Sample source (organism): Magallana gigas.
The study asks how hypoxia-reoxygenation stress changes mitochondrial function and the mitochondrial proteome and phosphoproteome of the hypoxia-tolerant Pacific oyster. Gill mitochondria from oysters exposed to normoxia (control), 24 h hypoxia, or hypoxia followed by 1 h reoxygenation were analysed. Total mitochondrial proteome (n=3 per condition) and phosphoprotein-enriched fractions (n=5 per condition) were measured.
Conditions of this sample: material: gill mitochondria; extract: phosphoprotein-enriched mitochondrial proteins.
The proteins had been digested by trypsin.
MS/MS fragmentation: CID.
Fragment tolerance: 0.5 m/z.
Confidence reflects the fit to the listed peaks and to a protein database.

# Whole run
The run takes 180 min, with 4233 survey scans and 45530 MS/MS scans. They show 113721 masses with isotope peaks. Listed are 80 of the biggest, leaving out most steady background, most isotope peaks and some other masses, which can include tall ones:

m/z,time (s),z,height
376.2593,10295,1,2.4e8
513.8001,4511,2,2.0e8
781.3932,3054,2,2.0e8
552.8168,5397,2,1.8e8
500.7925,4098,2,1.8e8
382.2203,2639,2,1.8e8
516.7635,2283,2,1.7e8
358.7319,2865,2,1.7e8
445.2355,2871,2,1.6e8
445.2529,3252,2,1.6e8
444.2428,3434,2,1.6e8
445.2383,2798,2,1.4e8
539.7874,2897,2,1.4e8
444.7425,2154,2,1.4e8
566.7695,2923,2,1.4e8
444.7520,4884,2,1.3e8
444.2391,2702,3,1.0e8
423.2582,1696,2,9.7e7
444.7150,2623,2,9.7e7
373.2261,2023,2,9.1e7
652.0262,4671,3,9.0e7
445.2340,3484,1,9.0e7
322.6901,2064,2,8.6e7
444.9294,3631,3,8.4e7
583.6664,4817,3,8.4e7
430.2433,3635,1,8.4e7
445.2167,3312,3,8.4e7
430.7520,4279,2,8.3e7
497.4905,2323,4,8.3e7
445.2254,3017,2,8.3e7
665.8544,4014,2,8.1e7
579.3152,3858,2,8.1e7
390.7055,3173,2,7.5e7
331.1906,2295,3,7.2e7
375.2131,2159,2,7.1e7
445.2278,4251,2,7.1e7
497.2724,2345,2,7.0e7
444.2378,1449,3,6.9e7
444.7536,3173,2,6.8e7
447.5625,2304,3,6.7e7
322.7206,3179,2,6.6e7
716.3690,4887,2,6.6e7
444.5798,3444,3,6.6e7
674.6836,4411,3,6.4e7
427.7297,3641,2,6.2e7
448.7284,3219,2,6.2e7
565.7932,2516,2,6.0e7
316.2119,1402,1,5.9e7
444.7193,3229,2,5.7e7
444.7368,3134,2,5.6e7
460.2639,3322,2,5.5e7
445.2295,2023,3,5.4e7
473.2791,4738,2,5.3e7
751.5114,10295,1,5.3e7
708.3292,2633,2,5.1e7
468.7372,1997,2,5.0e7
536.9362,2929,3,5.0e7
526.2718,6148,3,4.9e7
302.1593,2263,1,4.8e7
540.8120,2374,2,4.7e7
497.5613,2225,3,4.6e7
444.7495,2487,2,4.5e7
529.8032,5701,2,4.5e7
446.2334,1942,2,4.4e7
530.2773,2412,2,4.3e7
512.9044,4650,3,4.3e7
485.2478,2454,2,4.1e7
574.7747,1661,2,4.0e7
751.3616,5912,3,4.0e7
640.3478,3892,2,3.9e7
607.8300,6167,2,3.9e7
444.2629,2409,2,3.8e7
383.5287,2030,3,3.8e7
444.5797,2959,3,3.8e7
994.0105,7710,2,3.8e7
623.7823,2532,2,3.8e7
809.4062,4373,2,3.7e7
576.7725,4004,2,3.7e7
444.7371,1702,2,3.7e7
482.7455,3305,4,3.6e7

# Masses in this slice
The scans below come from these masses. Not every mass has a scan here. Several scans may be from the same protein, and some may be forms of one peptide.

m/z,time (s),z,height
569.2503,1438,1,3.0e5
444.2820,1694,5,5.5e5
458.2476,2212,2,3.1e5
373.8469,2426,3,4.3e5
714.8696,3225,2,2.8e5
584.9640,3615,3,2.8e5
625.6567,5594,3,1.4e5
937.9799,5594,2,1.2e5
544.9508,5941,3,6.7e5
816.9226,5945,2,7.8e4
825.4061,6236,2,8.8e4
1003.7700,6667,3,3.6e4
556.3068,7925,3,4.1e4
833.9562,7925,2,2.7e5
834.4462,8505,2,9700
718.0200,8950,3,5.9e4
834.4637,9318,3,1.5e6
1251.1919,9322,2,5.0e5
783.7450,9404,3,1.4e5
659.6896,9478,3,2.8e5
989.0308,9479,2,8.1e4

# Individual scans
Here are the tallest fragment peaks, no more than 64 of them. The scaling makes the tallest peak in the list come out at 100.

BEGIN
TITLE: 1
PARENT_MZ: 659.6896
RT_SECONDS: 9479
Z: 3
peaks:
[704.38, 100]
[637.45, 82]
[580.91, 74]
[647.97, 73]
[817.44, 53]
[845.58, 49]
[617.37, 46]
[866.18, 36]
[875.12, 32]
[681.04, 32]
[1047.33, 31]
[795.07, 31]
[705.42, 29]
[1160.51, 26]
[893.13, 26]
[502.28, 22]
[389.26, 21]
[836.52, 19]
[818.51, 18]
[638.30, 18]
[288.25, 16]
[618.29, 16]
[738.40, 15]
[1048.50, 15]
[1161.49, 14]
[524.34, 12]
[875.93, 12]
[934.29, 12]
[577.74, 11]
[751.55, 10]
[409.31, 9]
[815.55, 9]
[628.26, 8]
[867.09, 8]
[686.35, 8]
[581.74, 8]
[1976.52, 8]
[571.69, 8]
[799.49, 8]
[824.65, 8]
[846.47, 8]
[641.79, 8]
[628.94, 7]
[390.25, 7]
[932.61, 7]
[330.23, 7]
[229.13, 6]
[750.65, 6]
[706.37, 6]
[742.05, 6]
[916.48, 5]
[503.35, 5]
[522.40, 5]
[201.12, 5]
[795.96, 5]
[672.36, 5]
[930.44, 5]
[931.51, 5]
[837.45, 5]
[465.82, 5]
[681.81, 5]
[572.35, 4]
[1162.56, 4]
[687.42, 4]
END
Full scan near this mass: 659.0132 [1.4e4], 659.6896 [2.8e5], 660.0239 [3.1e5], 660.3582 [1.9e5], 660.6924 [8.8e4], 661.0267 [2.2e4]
Ions assigned: y2 +LR 288.25, y3 +T 389.26, y4 +L 502.28, y5 +D 617.37, y6 +S 704.38, y7 +L 817.44, y7^2 409.31, y8 +L 930.44, y8^2 465.82, y9^2 +I 522.40, y14^2 824.65, y15^2 +T 875.12, b2 +DL 229.13, b3 +T 330.23, b8 934.29, b9 +I 1047.33, b9^2 524.34, b10 +L 1160.51, b10^2 580.91, b11^2 +L 637.45, b12^2 +S 681.04, b13^2 +D 738.40, b14^2 +L 795.07, b15^2 +T 845.58, y6-H2O 686.35, y7-H2O 799.49, y10-H2O^2 577.74, y13-H2O^2 742.05, y14-H2O^2 815.55, y15-H2O^2 866.18, b8-H2O 916.48, b10-H2O^2 571.69, b11-H2O^2 628.26, b15-H2O^2 836.52, b16-H2O^2 893.13, a2 201.12, y3+i 390.25, y4+i 503.35, y5+i 618.29, y6-H2O+i 687.42, y6+i 705.42, y7+i 818.51, b9+i 1048.50, b10+i 1161.49
Assignment: DLTFQEAEILLSDLTLR, probability 99%

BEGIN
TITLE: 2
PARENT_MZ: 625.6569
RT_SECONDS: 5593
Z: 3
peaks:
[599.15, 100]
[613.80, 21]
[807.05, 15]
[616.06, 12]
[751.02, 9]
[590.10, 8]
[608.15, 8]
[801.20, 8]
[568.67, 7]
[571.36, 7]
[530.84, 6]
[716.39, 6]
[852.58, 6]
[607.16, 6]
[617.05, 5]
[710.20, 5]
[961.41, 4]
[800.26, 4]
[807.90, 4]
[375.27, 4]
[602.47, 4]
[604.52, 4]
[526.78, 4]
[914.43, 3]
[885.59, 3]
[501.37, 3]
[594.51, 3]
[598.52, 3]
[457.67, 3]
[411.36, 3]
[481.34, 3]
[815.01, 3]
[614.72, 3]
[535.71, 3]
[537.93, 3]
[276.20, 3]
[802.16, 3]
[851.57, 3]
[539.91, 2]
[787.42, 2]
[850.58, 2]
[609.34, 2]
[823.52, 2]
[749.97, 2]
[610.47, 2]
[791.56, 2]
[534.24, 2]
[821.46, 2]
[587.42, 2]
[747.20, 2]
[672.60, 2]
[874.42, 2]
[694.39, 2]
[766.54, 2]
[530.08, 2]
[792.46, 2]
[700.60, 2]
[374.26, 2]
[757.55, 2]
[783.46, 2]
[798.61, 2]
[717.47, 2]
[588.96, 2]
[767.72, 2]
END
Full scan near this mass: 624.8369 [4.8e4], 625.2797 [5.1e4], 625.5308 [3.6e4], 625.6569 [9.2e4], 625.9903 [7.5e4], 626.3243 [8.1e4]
Ions assigned: y2 +TR 276.20, y3 +V 375.27, y5 +NL 602.47, y6 +N 716.39, y7 +A 787.42, y9 +SS 961.41, y9^2 481.34, y10^2 +I 537.93, y16^2 823.52, b8 801.20, b9 +I 914.43, b15^2 751.02, y6+i 717.47, b8+i 802.16
Assignment: TQGNLDTAISSANNLVTR, probability 90%

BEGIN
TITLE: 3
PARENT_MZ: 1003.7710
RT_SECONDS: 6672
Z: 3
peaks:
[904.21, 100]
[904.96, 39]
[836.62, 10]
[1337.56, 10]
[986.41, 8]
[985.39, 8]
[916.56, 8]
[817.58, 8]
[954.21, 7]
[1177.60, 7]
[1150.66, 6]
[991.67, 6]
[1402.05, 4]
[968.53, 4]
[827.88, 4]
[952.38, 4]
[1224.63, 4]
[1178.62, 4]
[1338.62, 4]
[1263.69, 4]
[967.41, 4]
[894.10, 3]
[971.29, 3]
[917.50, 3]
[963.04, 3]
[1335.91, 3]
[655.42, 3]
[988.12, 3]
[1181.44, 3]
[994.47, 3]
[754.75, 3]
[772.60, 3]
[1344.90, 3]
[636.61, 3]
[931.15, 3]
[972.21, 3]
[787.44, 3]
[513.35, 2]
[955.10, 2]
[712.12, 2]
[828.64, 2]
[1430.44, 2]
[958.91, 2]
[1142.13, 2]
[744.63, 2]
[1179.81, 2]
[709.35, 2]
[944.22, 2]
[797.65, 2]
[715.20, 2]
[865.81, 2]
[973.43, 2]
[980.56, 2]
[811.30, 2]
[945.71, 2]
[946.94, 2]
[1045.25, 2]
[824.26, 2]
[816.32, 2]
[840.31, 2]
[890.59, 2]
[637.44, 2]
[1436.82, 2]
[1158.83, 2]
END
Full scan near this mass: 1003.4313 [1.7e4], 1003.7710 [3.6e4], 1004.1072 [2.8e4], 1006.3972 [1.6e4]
Ions assigned: y7 709.35, y10 +GGE 952.38, y12 +PQ 1177.60, y13 +C(cam) 1337.56, y14 +V 1436.82, b14^2 836.62, b15^2 +C(cam) 916.56, b20^2 1150.66, y12+i 1178.62, y13+i 1338.62
Assignment: TC(cam)DIKDPSQNINWVC(cam)PQGGEGPAYNGM picked at isotope +1, probability 65%; or TC(cam)DIKDPSQNIN(deam)WVC(cam)PQGGEGPAYNGM, probability 10%; or TC(cam)DIKDPSQN(deam)INWVC(cam)PQGGEGPAYNGM, probability 10%

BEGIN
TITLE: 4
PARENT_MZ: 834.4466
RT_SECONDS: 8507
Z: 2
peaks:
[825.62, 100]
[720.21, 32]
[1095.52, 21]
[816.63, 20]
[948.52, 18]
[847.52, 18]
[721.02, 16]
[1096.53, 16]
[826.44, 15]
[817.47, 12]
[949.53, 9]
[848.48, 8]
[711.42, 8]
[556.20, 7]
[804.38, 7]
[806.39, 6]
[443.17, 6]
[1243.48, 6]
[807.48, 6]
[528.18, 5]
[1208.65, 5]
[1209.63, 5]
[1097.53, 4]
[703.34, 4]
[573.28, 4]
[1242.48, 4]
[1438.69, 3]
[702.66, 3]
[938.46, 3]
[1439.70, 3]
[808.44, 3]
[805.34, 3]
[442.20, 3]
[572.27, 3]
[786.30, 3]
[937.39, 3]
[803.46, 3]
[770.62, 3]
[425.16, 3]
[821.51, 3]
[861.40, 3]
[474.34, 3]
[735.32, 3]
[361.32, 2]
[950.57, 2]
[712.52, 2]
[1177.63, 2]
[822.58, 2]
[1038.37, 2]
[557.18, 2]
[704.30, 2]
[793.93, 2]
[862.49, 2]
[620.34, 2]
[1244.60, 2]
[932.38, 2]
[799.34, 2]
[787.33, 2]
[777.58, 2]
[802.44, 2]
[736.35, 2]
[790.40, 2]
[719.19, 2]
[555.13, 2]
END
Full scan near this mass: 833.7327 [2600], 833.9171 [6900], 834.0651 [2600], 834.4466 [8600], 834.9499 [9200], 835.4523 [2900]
Ions assigned: y3 +TIK 361.32, y4 +I 474.34, y7 +PYL 847.52, y8 +T 948.52, y9 +F 1095.52, y10 +I 1208.65, y12 +N(deam)D 1438.69, b5 573.28, b6 +F 720.21, b7 +T 821.51, b4-H2O 442.20, b4-NH3 443.17, b5-NH3 556.20, b6-NH3 703.34, b7-NH3 804.38, b10-NH3 1177.63, p-H2O^2 825.62, b5-NH3+i 557.18, b6-NH3+i 704.30, b6+i 721.02, b7-NH3+i 805.34, y7+i 848.48, y8+i 949.53, y9+i 1096.53, y10+i 1209.63, y12+i 1439.70
Assignment: QTN(deam)DIFTPYLITIK, probability 95%

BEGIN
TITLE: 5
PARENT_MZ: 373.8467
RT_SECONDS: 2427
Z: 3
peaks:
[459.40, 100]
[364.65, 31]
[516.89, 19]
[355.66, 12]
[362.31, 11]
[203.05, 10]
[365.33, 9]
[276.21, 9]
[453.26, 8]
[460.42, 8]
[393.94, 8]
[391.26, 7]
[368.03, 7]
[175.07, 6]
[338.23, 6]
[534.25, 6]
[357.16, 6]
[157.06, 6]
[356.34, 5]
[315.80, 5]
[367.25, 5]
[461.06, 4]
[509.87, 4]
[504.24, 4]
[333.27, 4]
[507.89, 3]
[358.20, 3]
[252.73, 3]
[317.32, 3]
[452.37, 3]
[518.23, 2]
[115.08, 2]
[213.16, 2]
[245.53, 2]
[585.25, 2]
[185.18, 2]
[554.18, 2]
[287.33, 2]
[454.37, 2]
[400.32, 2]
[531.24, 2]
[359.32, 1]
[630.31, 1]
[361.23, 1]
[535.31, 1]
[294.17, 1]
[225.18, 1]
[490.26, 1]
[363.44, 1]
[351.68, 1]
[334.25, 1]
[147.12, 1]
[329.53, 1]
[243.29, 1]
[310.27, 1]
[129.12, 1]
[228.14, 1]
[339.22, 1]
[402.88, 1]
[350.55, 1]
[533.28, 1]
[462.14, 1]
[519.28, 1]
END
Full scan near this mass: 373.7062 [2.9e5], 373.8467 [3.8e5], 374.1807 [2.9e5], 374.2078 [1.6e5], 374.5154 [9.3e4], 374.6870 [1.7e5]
Ions assigned: y2 +WK 333.27, y5^2 +PAE 315.80, y7^2 +MR 459.40, y8^2 +D 516.89, b2 +SD 203.05, a2 175.07
Assignment: SDMRPAEWK, probability 99%

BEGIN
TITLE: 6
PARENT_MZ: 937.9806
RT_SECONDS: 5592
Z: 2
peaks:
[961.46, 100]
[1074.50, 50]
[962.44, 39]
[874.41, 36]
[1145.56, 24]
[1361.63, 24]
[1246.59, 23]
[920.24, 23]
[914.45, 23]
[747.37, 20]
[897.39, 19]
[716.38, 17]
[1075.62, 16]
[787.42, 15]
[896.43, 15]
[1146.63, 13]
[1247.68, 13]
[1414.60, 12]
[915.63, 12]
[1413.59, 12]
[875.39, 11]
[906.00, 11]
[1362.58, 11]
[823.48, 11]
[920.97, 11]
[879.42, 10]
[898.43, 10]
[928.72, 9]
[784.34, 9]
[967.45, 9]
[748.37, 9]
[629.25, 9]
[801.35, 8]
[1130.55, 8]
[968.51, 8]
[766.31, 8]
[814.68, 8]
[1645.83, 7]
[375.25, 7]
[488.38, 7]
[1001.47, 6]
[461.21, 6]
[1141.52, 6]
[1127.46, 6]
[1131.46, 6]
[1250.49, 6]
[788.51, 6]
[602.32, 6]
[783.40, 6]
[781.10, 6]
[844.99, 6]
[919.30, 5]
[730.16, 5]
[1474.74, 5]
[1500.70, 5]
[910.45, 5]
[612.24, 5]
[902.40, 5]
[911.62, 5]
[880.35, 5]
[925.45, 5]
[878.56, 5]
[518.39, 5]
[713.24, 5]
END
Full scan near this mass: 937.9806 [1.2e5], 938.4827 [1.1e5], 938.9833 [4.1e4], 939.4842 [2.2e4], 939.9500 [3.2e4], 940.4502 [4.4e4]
The same neutral mass as scan 2, at another charge and at about the same time. Recurring here: that scan's b8, b9, y3, y5, y6, y7, y9 and y16^2.
Ions assigned: y3 +VTR 375.25, y4 +L 488.38, y5 +N 602.32, y6 +N 716.38, y7 +A 787.42, y8 +S 874.41, y9 +S 961.46, y10 +I 1074.50, y11 +A 1145.56, y12 +T 1246.59, y13 +D 1361.63, y14 +L 1474.74, y16 +GN 1645.83, y16^2 823.48, b6 629.25, b7 +T 730.16, b8 +A 801.35, b9 +I 914.45, b10 +S 1001.47, b15 1500.70, y11-H2O 1127.46, y17-H2O^2 878.56, b6-NH3 612.24, b7-NH3 713.24, b8-H2O 783.40, b8-NH3 784.34, b9-H2O 896.43, b9-NH3 897.39, b12-H2O 1141.52, p-H2O^2 928.72, y7+i 788.51, y8+i 875.39, b9-NH3+i 898.43, b9+i 915.63, y9+i 962.44, y10+i 1075.62, y11+i 1146.63, y12+i 1247.68, y13+i 1362.58
Assignment: TQGNLDTAISSANNLVTR, probability 99%

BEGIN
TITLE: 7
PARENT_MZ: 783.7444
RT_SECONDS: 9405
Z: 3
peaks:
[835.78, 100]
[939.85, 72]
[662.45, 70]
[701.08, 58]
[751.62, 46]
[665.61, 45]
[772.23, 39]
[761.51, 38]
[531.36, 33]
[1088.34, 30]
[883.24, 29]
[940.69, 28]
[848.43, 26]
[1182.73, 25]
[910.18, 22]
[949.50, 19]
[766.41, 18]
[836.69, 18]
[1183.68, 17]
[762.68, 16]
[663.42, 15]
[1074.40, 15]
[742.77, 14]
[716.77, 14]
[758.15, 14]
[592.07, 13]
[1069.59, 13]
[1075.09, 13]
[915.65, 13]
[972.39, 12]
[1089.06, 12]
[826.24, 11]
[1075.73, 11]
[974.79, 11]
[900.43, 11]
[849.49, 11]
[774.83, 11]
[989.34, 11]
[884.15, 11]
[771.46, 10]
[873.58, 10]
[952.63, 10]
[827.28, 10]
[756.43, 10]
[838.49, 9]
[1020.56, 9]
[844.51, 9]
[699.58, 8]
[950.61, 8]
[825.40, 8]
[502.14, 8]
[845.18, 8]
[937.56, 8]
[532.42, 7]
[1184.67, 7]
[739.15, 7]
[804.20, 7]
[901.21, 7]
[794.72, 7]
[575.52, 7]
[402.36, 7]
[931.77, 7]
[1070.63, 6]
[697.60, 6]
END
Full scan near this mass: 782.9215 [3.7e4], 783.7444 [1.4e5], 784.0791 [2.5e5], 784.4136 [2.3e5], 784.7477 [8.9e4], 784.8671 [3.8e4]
Ions assigned: y3 +NIR 402.36, y4 +E 531.36, y5 +M 662.45, y6 +V 761.51, y7 +S 848.43, y8 +T 949.50, y9 +A 1020.56, y13^2 739.15, b8 873.58, b10 +PV 1069.59, b11 +L 1182.73, b11^2 592.07, b12^2 +F 665.61, b13^2 +A 701.08, b14^2 +T 751.62, b16^2 +SV 844.51, b17^2 +M 910.18, b18^2 +E 974.79, b20^2 +NI 1088.34, y10-H2O^2 575.52, y16-H2O^2 915.65, b9-H2O 952.63, b16-H2O^2 835.78, y4+i 532.42, y5+i 663.42, y6+i 762.68, y7+i 849.49, y8+i 950.61, b10+i 1070.63, b11+i 1183.68
Assignment: AIGFINQEPVLFATSVMENIR, probability 99%

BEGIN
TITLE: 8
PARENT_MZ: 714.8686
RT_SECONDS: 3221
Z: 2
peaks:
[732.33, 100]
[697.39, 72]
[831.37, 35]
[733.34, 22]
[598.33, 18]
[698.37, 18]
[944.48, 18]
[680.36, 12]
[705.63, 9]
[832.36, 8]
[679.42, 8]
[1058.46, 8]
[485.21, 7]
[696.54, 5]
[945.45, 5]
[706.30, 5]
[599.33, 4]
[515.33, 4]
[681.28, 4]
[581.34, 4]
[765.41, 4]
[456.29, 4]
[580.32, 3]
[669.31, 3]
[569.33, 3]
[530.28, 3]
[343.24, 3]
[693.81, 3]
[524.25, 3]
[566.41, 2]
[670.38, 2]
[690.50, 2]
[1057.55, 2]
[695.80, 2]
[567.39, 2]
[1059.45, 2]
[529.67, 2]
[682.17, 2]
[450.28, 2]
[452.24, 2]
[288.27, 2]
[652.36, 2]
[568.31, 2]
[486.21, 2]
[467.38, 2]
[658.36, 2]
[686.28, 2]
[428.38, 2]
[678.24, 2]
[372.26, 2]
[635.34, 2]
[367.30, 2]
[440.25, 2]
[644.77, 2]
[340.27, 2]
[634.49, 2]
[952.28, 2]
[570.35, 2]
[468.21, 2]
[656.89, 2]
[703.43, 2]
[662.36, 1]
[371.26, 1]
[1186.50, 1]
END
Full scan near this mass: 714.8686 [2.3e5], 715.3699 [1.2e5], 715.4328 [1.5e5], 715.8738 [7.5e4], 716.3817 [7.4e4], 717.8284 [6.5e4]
Ions assigned: y7 732.33, y8 +V 831.37, y9 +L 944.48, y10 +L 1057.55, b5 485.21, b6 +L 598.33, b7 +V 697.39, y5-H2O 530.28, b6-H2O 580.32, b6-NH3 581.34, b7-H2O 679.42, b7-NH3 680.36, p-H2O^2 705.63, b5+i 486.21, b6+i 599.33, b7-NH3+i 681.28, b7+i 698.37, y7+i 733.34, y8+i 832.36, y9+i 945.45
Assignment: GGQELLVPSQSEGK, probability 99%

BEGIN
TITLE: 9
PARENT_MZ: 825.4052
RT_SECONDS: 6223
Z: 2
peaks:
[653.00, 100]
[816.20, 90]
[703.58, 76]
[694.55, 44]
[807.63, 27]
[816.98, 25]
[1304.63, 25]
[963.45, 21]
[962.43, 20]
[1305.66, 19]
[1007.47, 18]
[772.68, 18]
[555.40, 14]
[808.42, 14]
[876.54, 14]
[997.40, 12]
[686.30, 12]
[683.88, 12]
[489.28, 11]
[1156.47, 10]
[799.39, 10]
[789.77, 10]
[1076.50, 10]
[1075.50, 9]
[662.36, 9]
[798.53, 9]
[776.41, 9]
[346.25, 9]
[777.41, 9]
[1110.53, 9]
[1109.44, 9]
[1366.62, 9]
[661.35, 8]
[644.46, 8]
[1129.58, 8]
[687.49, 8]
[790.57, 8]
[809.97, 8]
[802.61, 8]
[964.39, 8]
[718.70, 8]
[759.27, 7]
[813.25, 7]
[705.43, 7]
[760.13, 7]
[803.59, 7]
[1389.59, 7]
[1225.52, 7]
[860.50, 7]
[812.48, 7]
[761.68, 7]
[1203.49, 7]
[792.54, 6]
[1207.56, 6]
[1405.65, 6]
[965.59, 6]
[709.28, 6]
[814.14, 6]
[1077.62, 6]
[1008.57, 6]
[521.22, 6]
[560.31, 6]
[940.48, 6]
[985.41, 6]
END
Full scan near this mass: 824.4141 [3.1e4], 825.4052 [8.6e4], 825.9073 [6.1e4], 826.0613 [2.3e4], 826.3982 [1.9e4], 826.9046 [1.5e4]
Ions assigned: y4 521.22, y7 +NQL 876.54, y8 +M 1007.47, y10 +SL 1207.56, y11 +P 1304.63, y11^2 653.00, y12 +T 1405.65, y12^2 703.58, b3 +IMT 346.25, b10 1129.58, y12-H2O^2 694.55, b11-H2O 1225.52, a8 860.50, p-H2O^2 816.20, y8+i 1008.57, y11+i 1305.66
Assignment: IMTPSLMNQLNEMK, probability 99%

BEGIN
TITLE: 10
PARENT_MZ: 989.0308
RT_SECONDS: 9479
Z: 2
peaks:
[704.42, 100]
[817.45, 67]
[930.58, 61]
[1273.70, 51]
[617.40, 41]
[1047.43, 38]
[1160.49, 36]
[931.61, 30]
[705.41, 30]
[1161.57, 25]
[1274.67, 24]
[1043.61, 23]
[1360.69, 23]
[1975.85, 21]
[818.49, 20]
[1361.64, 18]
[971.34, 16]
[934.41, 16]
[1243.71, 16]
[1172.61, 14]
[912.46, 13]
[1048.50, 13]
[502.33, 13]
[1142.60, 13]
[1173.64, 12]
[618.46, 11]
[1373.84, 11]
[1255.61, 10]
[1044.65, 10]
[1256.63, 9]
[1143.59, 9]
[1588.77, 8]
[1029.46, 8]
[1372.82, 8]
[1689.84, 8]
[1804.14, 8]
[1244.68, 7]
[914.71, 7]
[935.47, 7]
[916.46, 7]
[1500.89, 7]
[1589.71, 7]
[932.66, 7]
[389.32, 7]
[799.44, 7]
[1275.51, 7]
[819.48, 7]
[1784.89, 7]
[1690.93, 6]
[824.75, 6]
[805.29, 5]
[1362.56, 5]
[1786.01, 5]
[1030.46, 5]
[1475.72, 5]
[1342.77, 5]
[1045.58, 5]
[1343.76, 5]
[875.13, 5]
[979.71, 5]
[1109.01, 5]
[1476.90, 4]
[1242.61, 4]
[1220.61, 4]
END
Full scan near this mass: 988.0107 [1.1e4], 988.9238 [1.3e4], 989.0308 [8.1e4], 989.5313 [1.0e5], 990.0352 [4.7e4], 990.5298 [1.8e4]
Same neutral mass as scan 1, at another charge and at about the same time. Recurring here: scan 1's b10, y3, y4, y5, y6, y7, y8 and y15^2.
Ions assigned: y3 +TLR 389.32, y4 +L 502.33, y5 +D 617.40, y6 +S 704.42, y7 +L 817.45, y8 +L 930.58, y9 +I 1043.61, y10 +E 1172.61, y11 +A 1243.71, y12 +E 1372.82, y13 +Q 1500.89, y15^2 +TF 875.13, b7 805.29, b8 +E 934.41, b9 +I 1047.43, b10 +L 1160.49, b11 +L 1273.70, b12 +S 1360.69, b13 +D 1475.72, b14 +L 1588.77, b15 +T 1689.84, y7-H2O 799.44, y8-H2O 912.46, b8-H2O 916.46, b9-H2O 1029.46, b10-H2O 1142.60, b11-H2O 1255.61, b12-H2O 1342.77, b16-H2O 1784.89, y5+i 618.46, y6+i 705.41, y7+i 818.49, y8+i 931.61, b8+i 935.47, y9+i 1044.65, b9+i 1048.50, b10+i 1161.57, y10+i 1173.64, y11+i 1244.68, b11+i 1274.67, b12+i 1361.64, b13+i 1476.90, b14+i 1589.71, b15+i 1690.93
Assignment: DLTFQEAEILLSDLTLR, probability 99%

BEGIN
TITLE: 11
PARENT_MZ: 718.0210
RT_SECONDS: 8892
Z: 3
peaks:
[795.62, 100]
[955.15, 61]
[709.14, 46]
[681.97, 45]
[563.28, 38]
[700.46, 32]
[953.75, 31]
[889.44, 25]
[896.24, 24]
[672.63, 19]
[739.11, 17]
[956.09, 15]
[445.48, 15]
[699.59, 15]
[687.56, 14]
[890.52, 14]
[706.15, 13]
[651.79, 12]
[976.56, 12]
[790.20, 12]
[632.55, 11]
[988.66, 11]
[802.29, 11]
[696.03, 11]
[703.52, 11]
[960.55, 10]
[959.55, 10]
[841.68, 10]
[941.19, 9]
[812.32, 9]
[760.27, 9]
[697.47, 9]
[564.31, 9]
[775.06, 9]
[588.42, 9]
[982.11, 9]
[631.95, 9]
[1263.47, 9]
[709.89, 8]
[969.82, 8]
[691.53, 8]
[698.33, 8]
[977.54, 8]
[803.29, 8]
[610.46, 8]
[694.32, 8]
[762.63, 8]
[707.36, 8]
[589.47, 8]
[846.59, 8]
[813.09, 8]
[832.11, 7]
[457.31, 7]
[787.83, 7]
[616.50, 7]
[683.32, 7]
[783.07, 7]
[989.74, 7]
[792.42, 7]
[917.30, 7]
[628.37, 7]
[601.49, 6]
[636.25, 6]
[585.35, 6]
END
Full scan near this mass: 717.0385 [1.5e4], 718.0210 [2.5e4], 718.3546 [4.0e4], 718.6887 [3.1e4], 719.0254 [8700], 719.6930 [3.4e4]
Ions assigned: y4 457.31, y7 +GFM 792.42, y8 +P 889.44, y8^2 445.48, y9 +S 976.56, y17^2 896.24, y18^2 +F 969.82, b8 846.59, b9 +I 959.55, b12 +GC(cam)S 1263.47, b12^2 632.55, b14^2 +PG 709.14, b15^2 +F 783.07, b18^2 +MNV 955.15, b14-H2O^2 700.46, y5 or y11-H2O^2 588.42, y8+i 890.52, y9+i 977.54
Assignment: LTFPGGC(cam)LIGC(cam)SPGFMNVPK, probability 90%

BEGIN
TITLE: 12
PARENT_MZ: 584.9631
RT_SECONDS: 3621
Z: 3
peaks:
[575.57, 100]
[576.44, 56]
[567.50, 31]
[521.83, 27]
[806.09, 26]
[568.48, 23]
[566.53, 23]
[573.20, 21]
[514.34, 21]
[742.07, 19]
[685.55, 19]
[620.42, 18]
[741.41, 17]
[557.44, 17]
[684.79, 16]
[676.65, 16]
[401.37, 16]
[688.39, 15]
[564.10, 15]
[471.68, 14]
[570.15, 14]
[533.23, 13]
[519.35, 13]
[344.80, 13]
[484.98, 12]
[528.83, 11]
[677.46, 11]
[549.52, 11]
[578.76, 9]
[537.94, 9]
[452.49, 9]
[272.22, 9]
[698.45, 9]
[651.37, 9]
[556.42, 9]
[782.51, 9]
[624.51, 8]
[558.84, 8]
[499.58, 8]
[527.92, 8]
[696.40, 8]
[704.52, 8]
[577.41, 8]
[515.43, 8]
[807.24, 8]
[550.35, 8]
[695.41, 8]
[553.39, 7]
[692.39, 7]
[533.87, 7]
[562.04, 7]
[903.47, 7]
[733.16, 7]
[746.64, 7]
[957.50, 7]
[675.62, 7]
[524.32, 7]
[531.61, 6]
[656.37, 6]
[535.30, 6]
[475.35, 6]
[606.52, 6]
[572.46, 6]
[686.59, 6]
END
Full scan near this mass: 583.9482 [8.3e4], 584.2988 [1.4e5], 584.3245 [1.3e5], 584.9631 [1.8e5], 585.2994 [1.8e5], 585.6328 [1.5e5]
Ions assigned: y3 +EPR 401.37, y4 +I 514.34, y5 +C(pam) 688.39, y5^2 344.80, y8 +SGA 903.47, y8^2 452.49, y12^2 656.37, y13^2 +G 684.79, y15^2 +EI 806.09, y15^3 537.94, b12^2 533.23, b13^2 +C(pam) 620.42, y2 or b3 272.22, y4+i 515.43
Assignment: AAEIGGHTLSGAC(pam)IEPR, probability 70%

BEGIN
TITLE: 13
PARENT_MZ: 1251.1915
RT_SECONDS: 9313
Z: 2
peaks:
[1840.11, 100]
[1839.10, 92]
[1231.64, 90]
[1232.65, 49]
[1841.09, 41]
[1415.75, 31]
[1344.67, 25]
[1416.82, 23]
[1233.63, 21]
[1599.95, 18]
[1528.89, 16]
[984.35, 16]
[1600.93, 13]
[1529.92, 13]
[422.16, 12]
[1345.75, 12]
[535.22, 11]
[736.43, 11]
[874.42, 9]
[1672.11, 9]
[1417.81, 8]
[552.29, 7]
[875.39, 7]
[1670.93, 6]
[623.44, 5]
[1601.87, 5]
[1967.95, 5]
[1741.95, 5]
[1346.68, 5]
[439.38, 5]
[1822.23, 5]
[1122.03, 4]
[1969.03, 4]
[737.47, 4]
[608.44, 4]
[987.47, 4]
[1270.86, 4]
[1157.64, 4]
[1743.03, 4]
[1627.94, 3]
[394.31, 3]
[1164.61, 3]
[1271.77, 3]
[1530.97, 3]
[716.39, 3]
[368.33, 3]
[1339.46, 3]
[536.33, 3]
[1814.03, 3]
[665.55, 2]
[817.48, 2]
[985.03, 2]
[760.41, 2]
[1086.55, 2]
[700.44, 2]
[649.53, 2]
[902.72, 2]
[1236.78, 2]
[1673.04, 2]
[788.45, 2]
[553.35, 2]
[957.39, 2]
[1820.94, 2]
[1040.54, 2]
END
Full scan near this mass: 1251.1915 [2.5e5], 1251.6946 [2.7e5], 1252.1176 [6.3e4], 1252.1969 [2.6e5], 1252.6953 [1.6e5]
Ions assigned: y9 817.48, y10 +G 874.42, y11 +L 987.47, y13 +PF 1231.64, y14 +L 1344.67, y15 +A 1415.75, y16 +I 1528.89, y17 +A 1599.95, y18 +A 1670.93, y20 +PA 1839.10, y21^2 +K 984.35, y23^2 +YL 1122.03, b3 +(ac)-SEY 422.16, b4 +L 535.22, b10 1086.55, b11 +A 1157.64, b12 +L 1270.86, b15 +PFL 1627.94, y20-H2O 1820.94, b4+i 536.33, y13+i 1232.65, b12+i 1271.77, y14+i 1345.75, y15+i 1416.82, y16+i 1529.92, y17+i 1600.93, y20+i 1840.11
Assignment: (ac)-SEYLKPAAAIALPFLGGAAGSVISR, probability 99%

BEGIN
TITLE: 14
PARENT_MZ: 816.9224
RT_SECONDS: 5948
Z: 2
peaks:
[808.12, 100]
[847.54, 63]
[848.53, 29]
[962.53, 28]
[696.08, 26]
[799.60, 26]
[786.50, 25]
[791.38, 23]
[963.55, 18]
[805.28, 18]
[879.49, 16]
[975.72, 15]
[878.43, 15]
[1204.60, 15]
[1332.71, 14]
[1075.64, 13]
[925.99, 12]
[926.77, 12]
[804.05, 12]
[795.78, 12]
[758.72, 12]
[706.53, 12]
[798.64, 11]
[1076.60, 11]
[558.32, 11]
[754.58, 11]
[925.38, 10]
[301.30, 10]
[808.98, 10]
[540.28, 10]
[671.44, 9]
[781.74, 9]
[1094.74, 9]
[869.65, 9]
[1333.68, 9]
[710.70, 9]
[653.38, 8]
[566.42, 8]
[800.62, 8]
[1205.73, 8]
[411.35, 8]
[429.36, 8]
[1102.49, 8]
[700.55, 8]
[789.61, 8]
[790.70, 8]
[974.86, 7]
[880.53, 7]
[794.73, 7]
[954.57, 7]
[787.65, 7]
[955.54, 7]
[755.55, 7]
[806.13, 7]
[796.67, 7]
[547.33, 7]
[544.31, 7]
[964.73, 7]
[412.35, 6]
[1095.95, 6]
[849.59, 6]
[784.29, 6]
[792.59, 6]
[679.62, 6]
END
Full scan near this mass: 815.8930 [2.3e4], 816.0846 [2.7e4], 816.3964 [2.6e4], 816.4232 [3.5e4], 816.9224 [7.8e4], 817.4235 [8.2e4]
Ions assigned: y3 +PGK 301.30, y5 +HQ 566.42, y6 +L 679.62, y8 +PA 847.54, y9 +D 962.53, y10 +I 1075.64, y12^2 +WE 696.08, b4 558.32, b5 +I 671.44, b6 +D 786.50, b8 +PA 954.57, b11 +LHQ 1332.71, b4-H2O 540.28, b5-H2O 653.38, b3-H2O or y4-H2O 411.35, b10 or y11 1204.60, p-H2O^2 808.12, b6+i 787.65, y8+i 848.53, y9+i 963.55, y10+i 1076.60, b11+i 1333.68
Assignment: ELWEIDPALHQPGK, probability 99%

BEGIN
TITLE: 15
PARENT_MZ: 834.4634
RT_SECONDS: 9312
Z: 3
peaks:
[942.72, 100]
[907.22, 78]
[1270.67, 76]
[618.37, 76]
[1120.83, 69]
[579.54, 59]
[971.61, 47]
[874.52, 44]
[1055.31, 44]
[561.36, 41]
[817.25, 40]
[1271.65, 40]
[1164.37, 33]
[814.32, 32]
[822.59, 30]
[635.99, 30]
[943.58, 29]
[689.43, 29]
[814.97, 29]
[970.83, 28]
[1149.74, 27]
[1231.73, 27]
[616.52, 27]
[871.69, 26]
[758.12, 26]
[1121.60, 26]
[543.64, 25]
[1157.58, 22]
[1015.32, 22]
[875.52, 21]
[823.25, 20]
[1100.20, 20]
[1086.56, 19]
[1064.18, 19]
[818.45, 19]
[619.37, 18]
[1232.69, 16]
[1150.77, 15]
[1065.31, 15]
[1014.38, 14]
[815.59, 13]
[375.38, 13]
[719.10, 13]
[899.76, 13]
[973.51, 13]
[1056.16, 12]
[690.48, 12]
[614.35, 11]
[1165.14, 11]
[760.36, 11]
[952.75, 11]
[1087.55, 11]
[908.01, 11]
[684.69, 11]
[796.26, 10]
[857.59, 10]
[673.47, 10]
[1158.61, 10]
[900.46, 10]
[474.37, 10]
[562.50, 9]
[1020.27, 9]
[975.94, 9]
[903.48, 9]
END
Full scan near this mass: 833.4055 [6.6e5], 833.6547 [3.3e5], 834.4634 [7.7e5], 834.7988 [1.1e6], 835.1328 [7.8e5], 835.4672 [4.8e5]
The same neutral mass as scan 13, at another charge and at about the same time. The peaks in common include scan 13's b10, b11, b12, y10 and y13.
Ions assigned: y3 +ISR 375.38, y4 +V 474.37, y5 +S 561.36, y6 +G 618.37, y7 +A 689.43, y10 +GGA 874.52, y13 +PFL 1231.73, y13^2 616.52, b9 973.51, b10 +I 1086.56, b11 +A 1157.58, b11^2 579.54, b12 +L 1270.67, b12^2 635.99, b13^2 +P 684.69, b14^2 +F 758.12, b18^2 907.22, b19^2 +A 942.72, b22^2 +GSV 1064.18, b23^2 +I 1120.83, b24^2 +S 1164.37, b22-H2O^2 1055.31, b6 or y8 760.36, b15^2 or b7-NH3 814.32, y19^2 or b17^2 871.69, y5+i 562.50, y6+i 619.37, y7+i 690.48, y10+i 875.52, b10+i 1087.55, b11+i 1158.61, y13+i 1232.69, b12+i 1271.65
Assignment: (ac)-SEYLKPAAAIALPFLGGAAGSVISR, probability 99%

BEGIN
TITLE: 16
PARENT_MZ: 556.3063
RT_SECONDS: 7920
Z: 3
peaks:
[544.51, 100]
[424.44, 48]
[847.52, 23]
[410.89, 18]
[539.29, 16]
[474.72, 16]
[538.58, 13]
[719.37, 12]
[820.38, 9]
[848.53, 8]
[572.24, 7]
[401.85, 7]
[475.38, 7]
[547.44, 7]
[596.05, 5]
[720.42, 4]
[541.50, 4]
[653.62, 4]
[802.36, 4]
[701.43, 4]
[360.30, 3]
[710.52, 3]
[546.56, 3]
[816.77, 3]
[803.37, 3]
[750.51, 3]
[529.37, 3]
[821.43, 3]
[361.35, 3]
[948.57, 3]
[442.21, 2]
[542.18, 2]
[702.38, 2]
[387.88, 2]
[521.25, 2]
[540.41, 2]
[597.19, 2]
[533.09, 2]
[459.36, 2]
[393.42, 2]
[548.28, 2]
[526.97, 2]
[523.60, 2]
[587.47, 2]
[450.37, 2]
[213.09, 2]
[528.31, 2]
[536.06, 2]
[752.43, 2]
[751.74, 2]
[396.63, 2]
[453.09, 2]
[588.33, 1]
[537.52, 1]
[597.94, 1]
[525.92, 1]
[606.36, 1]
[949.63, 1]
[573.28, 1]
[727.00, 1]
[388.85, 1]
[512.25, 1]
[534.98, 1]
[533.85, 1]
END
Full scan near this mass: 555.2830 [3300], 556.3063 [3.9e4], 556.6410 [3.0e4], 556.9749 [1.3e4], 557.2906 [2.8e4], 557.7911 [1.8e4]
Ions assigned: y6 750.51, y7 +P 847.52, y7^2 424.44, y8 +T 948.57, y8^2 474.72, b5 572.24, b7 +FT 820.38, b7^2 410.89, y9-H2O^2 539.29, b4-NH3 442.21, b7-H2O 802.36, b6 or y12^2 719.37, b5+i 573.28, b7+i 821.43, y7+i 848.53, y8+i 949.63
Assignment: QTNDIFTPYLITIK, probability 99%

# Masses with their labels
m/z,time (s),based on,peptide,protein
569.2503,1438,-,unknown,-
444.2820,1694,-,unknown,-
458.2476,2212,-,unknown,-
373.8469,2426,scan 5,SDMRPAEWK,Odr-4-like protein (K1PTL4)
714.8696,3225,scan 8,GGQELLVPSQSEGK,Odr-4-like protein (K1PTL4)
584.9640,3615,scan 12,AAEIGGHTLSGAC(pam)IEPR (uncertain),"Electron transfer flavoprotein-ubiquinone oxidoreductase (A0A8W8LAQ8), if the peptide is right"
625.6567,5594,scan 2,TQGNLDTAISSANNLVTR,Prominin-1-A (A0A8W8IY87)
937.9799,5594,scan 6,TQGNLDTAISSANNLVTR,Prominin-1-A (A0A8W8IY87)
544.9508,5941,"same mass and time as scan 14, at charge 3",ELWEIDPALHQPGK,Electron transfer flavoprotein-ubiquinone oxidoreductase (A0A8W8LAQ8)
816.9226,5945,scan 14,ELWEIDPALHQPGK,Electron transfer flavoprotein-ubiquinone oxidoreductase (A0A8W8LAQ8)
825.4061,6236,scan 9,IMTPSLMNQLNEMK,Prominin-1-A (A0A8W8IY87)
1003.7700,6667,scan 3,TC(cam)DIKDPSQNINWVC(cam)PQGGEGPAYNGM picked at isotope +1 (modification uncertain),Electron transfer flavoprotein-ubiquinone oxidoreductase (A0A8W8LAQ8)
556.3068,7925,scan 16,QTNDIFTPYLITIK,Neuroglian (A0A8W8M0R5)
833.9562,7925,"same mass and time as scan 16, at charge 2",QTNDIFTPYLITIK,Neuroglian (A0A8W8M0R5)
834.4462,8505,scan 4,QTN(deam)DIFTPYLITIK,Neuroglian (A0A8W8M0R5)
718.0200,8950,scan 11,LTFPGGC(cam)LIGC(cam)SPGFMNVPK,Electron transfer flavoprotein-ubiquinone oxidoreductase (A0A8W8LAQ8)
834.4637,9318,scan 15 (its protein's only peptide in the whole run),(ac)-SEYLKPAAAIALPFLGGAAGSVISR,Translocator protein (A0A8W8J4P6) (rests on one peptide)
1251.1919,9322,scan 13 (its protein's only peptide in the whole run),(ac)-SEYLKPAAAIALPFLGGAAGSVISR,Translocator protein (A0A8W8J4P6) (rests on one peptide)
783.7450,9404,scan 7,AIGFINQEPVLFATSVMENIR,Mitochondrial potassium channel ATP-binding subunit (K1PYF9)
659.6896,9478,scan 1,DLTFQEAEILLSDLTLR,Neuroglian (A0A8W8M0R5)
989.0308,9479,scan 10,DLTFQEAEILLSDLTLR,Neuroglian (A0A8W8M0R5)

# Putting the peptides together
- Scans 1, 4, 10 and 16: 2 peptides of Neuroglian (A0A8W8M0R5, Magallana gigas). These scans cover residues 867-880 and 959-975 of its 1494 residues.
- Scans 2, 6 and 9: 2 peptides of Prominin-1-A (A0A8W8IY87, Magallana gigas). These scans cover residues 262-279 and 624-637 of its 890 residues.
- Scans 3, 11 and 14: 3 peptides of Electron transfer flavoprotein-ubiquinone oxidoreductase (A0A8W8LAQ8, Magallana gigas). These scans cover residues 272-285, 371-390 and 587-613 of its 613 residues. Scan 12 may belong here too.
- Scans 5 and 8: 2 peptides of Odr-4-like protein (CGI_10017573, K1PTL4, Magallana gigas). These scans cover residues 169-177 and 237-250 of its 453 residues.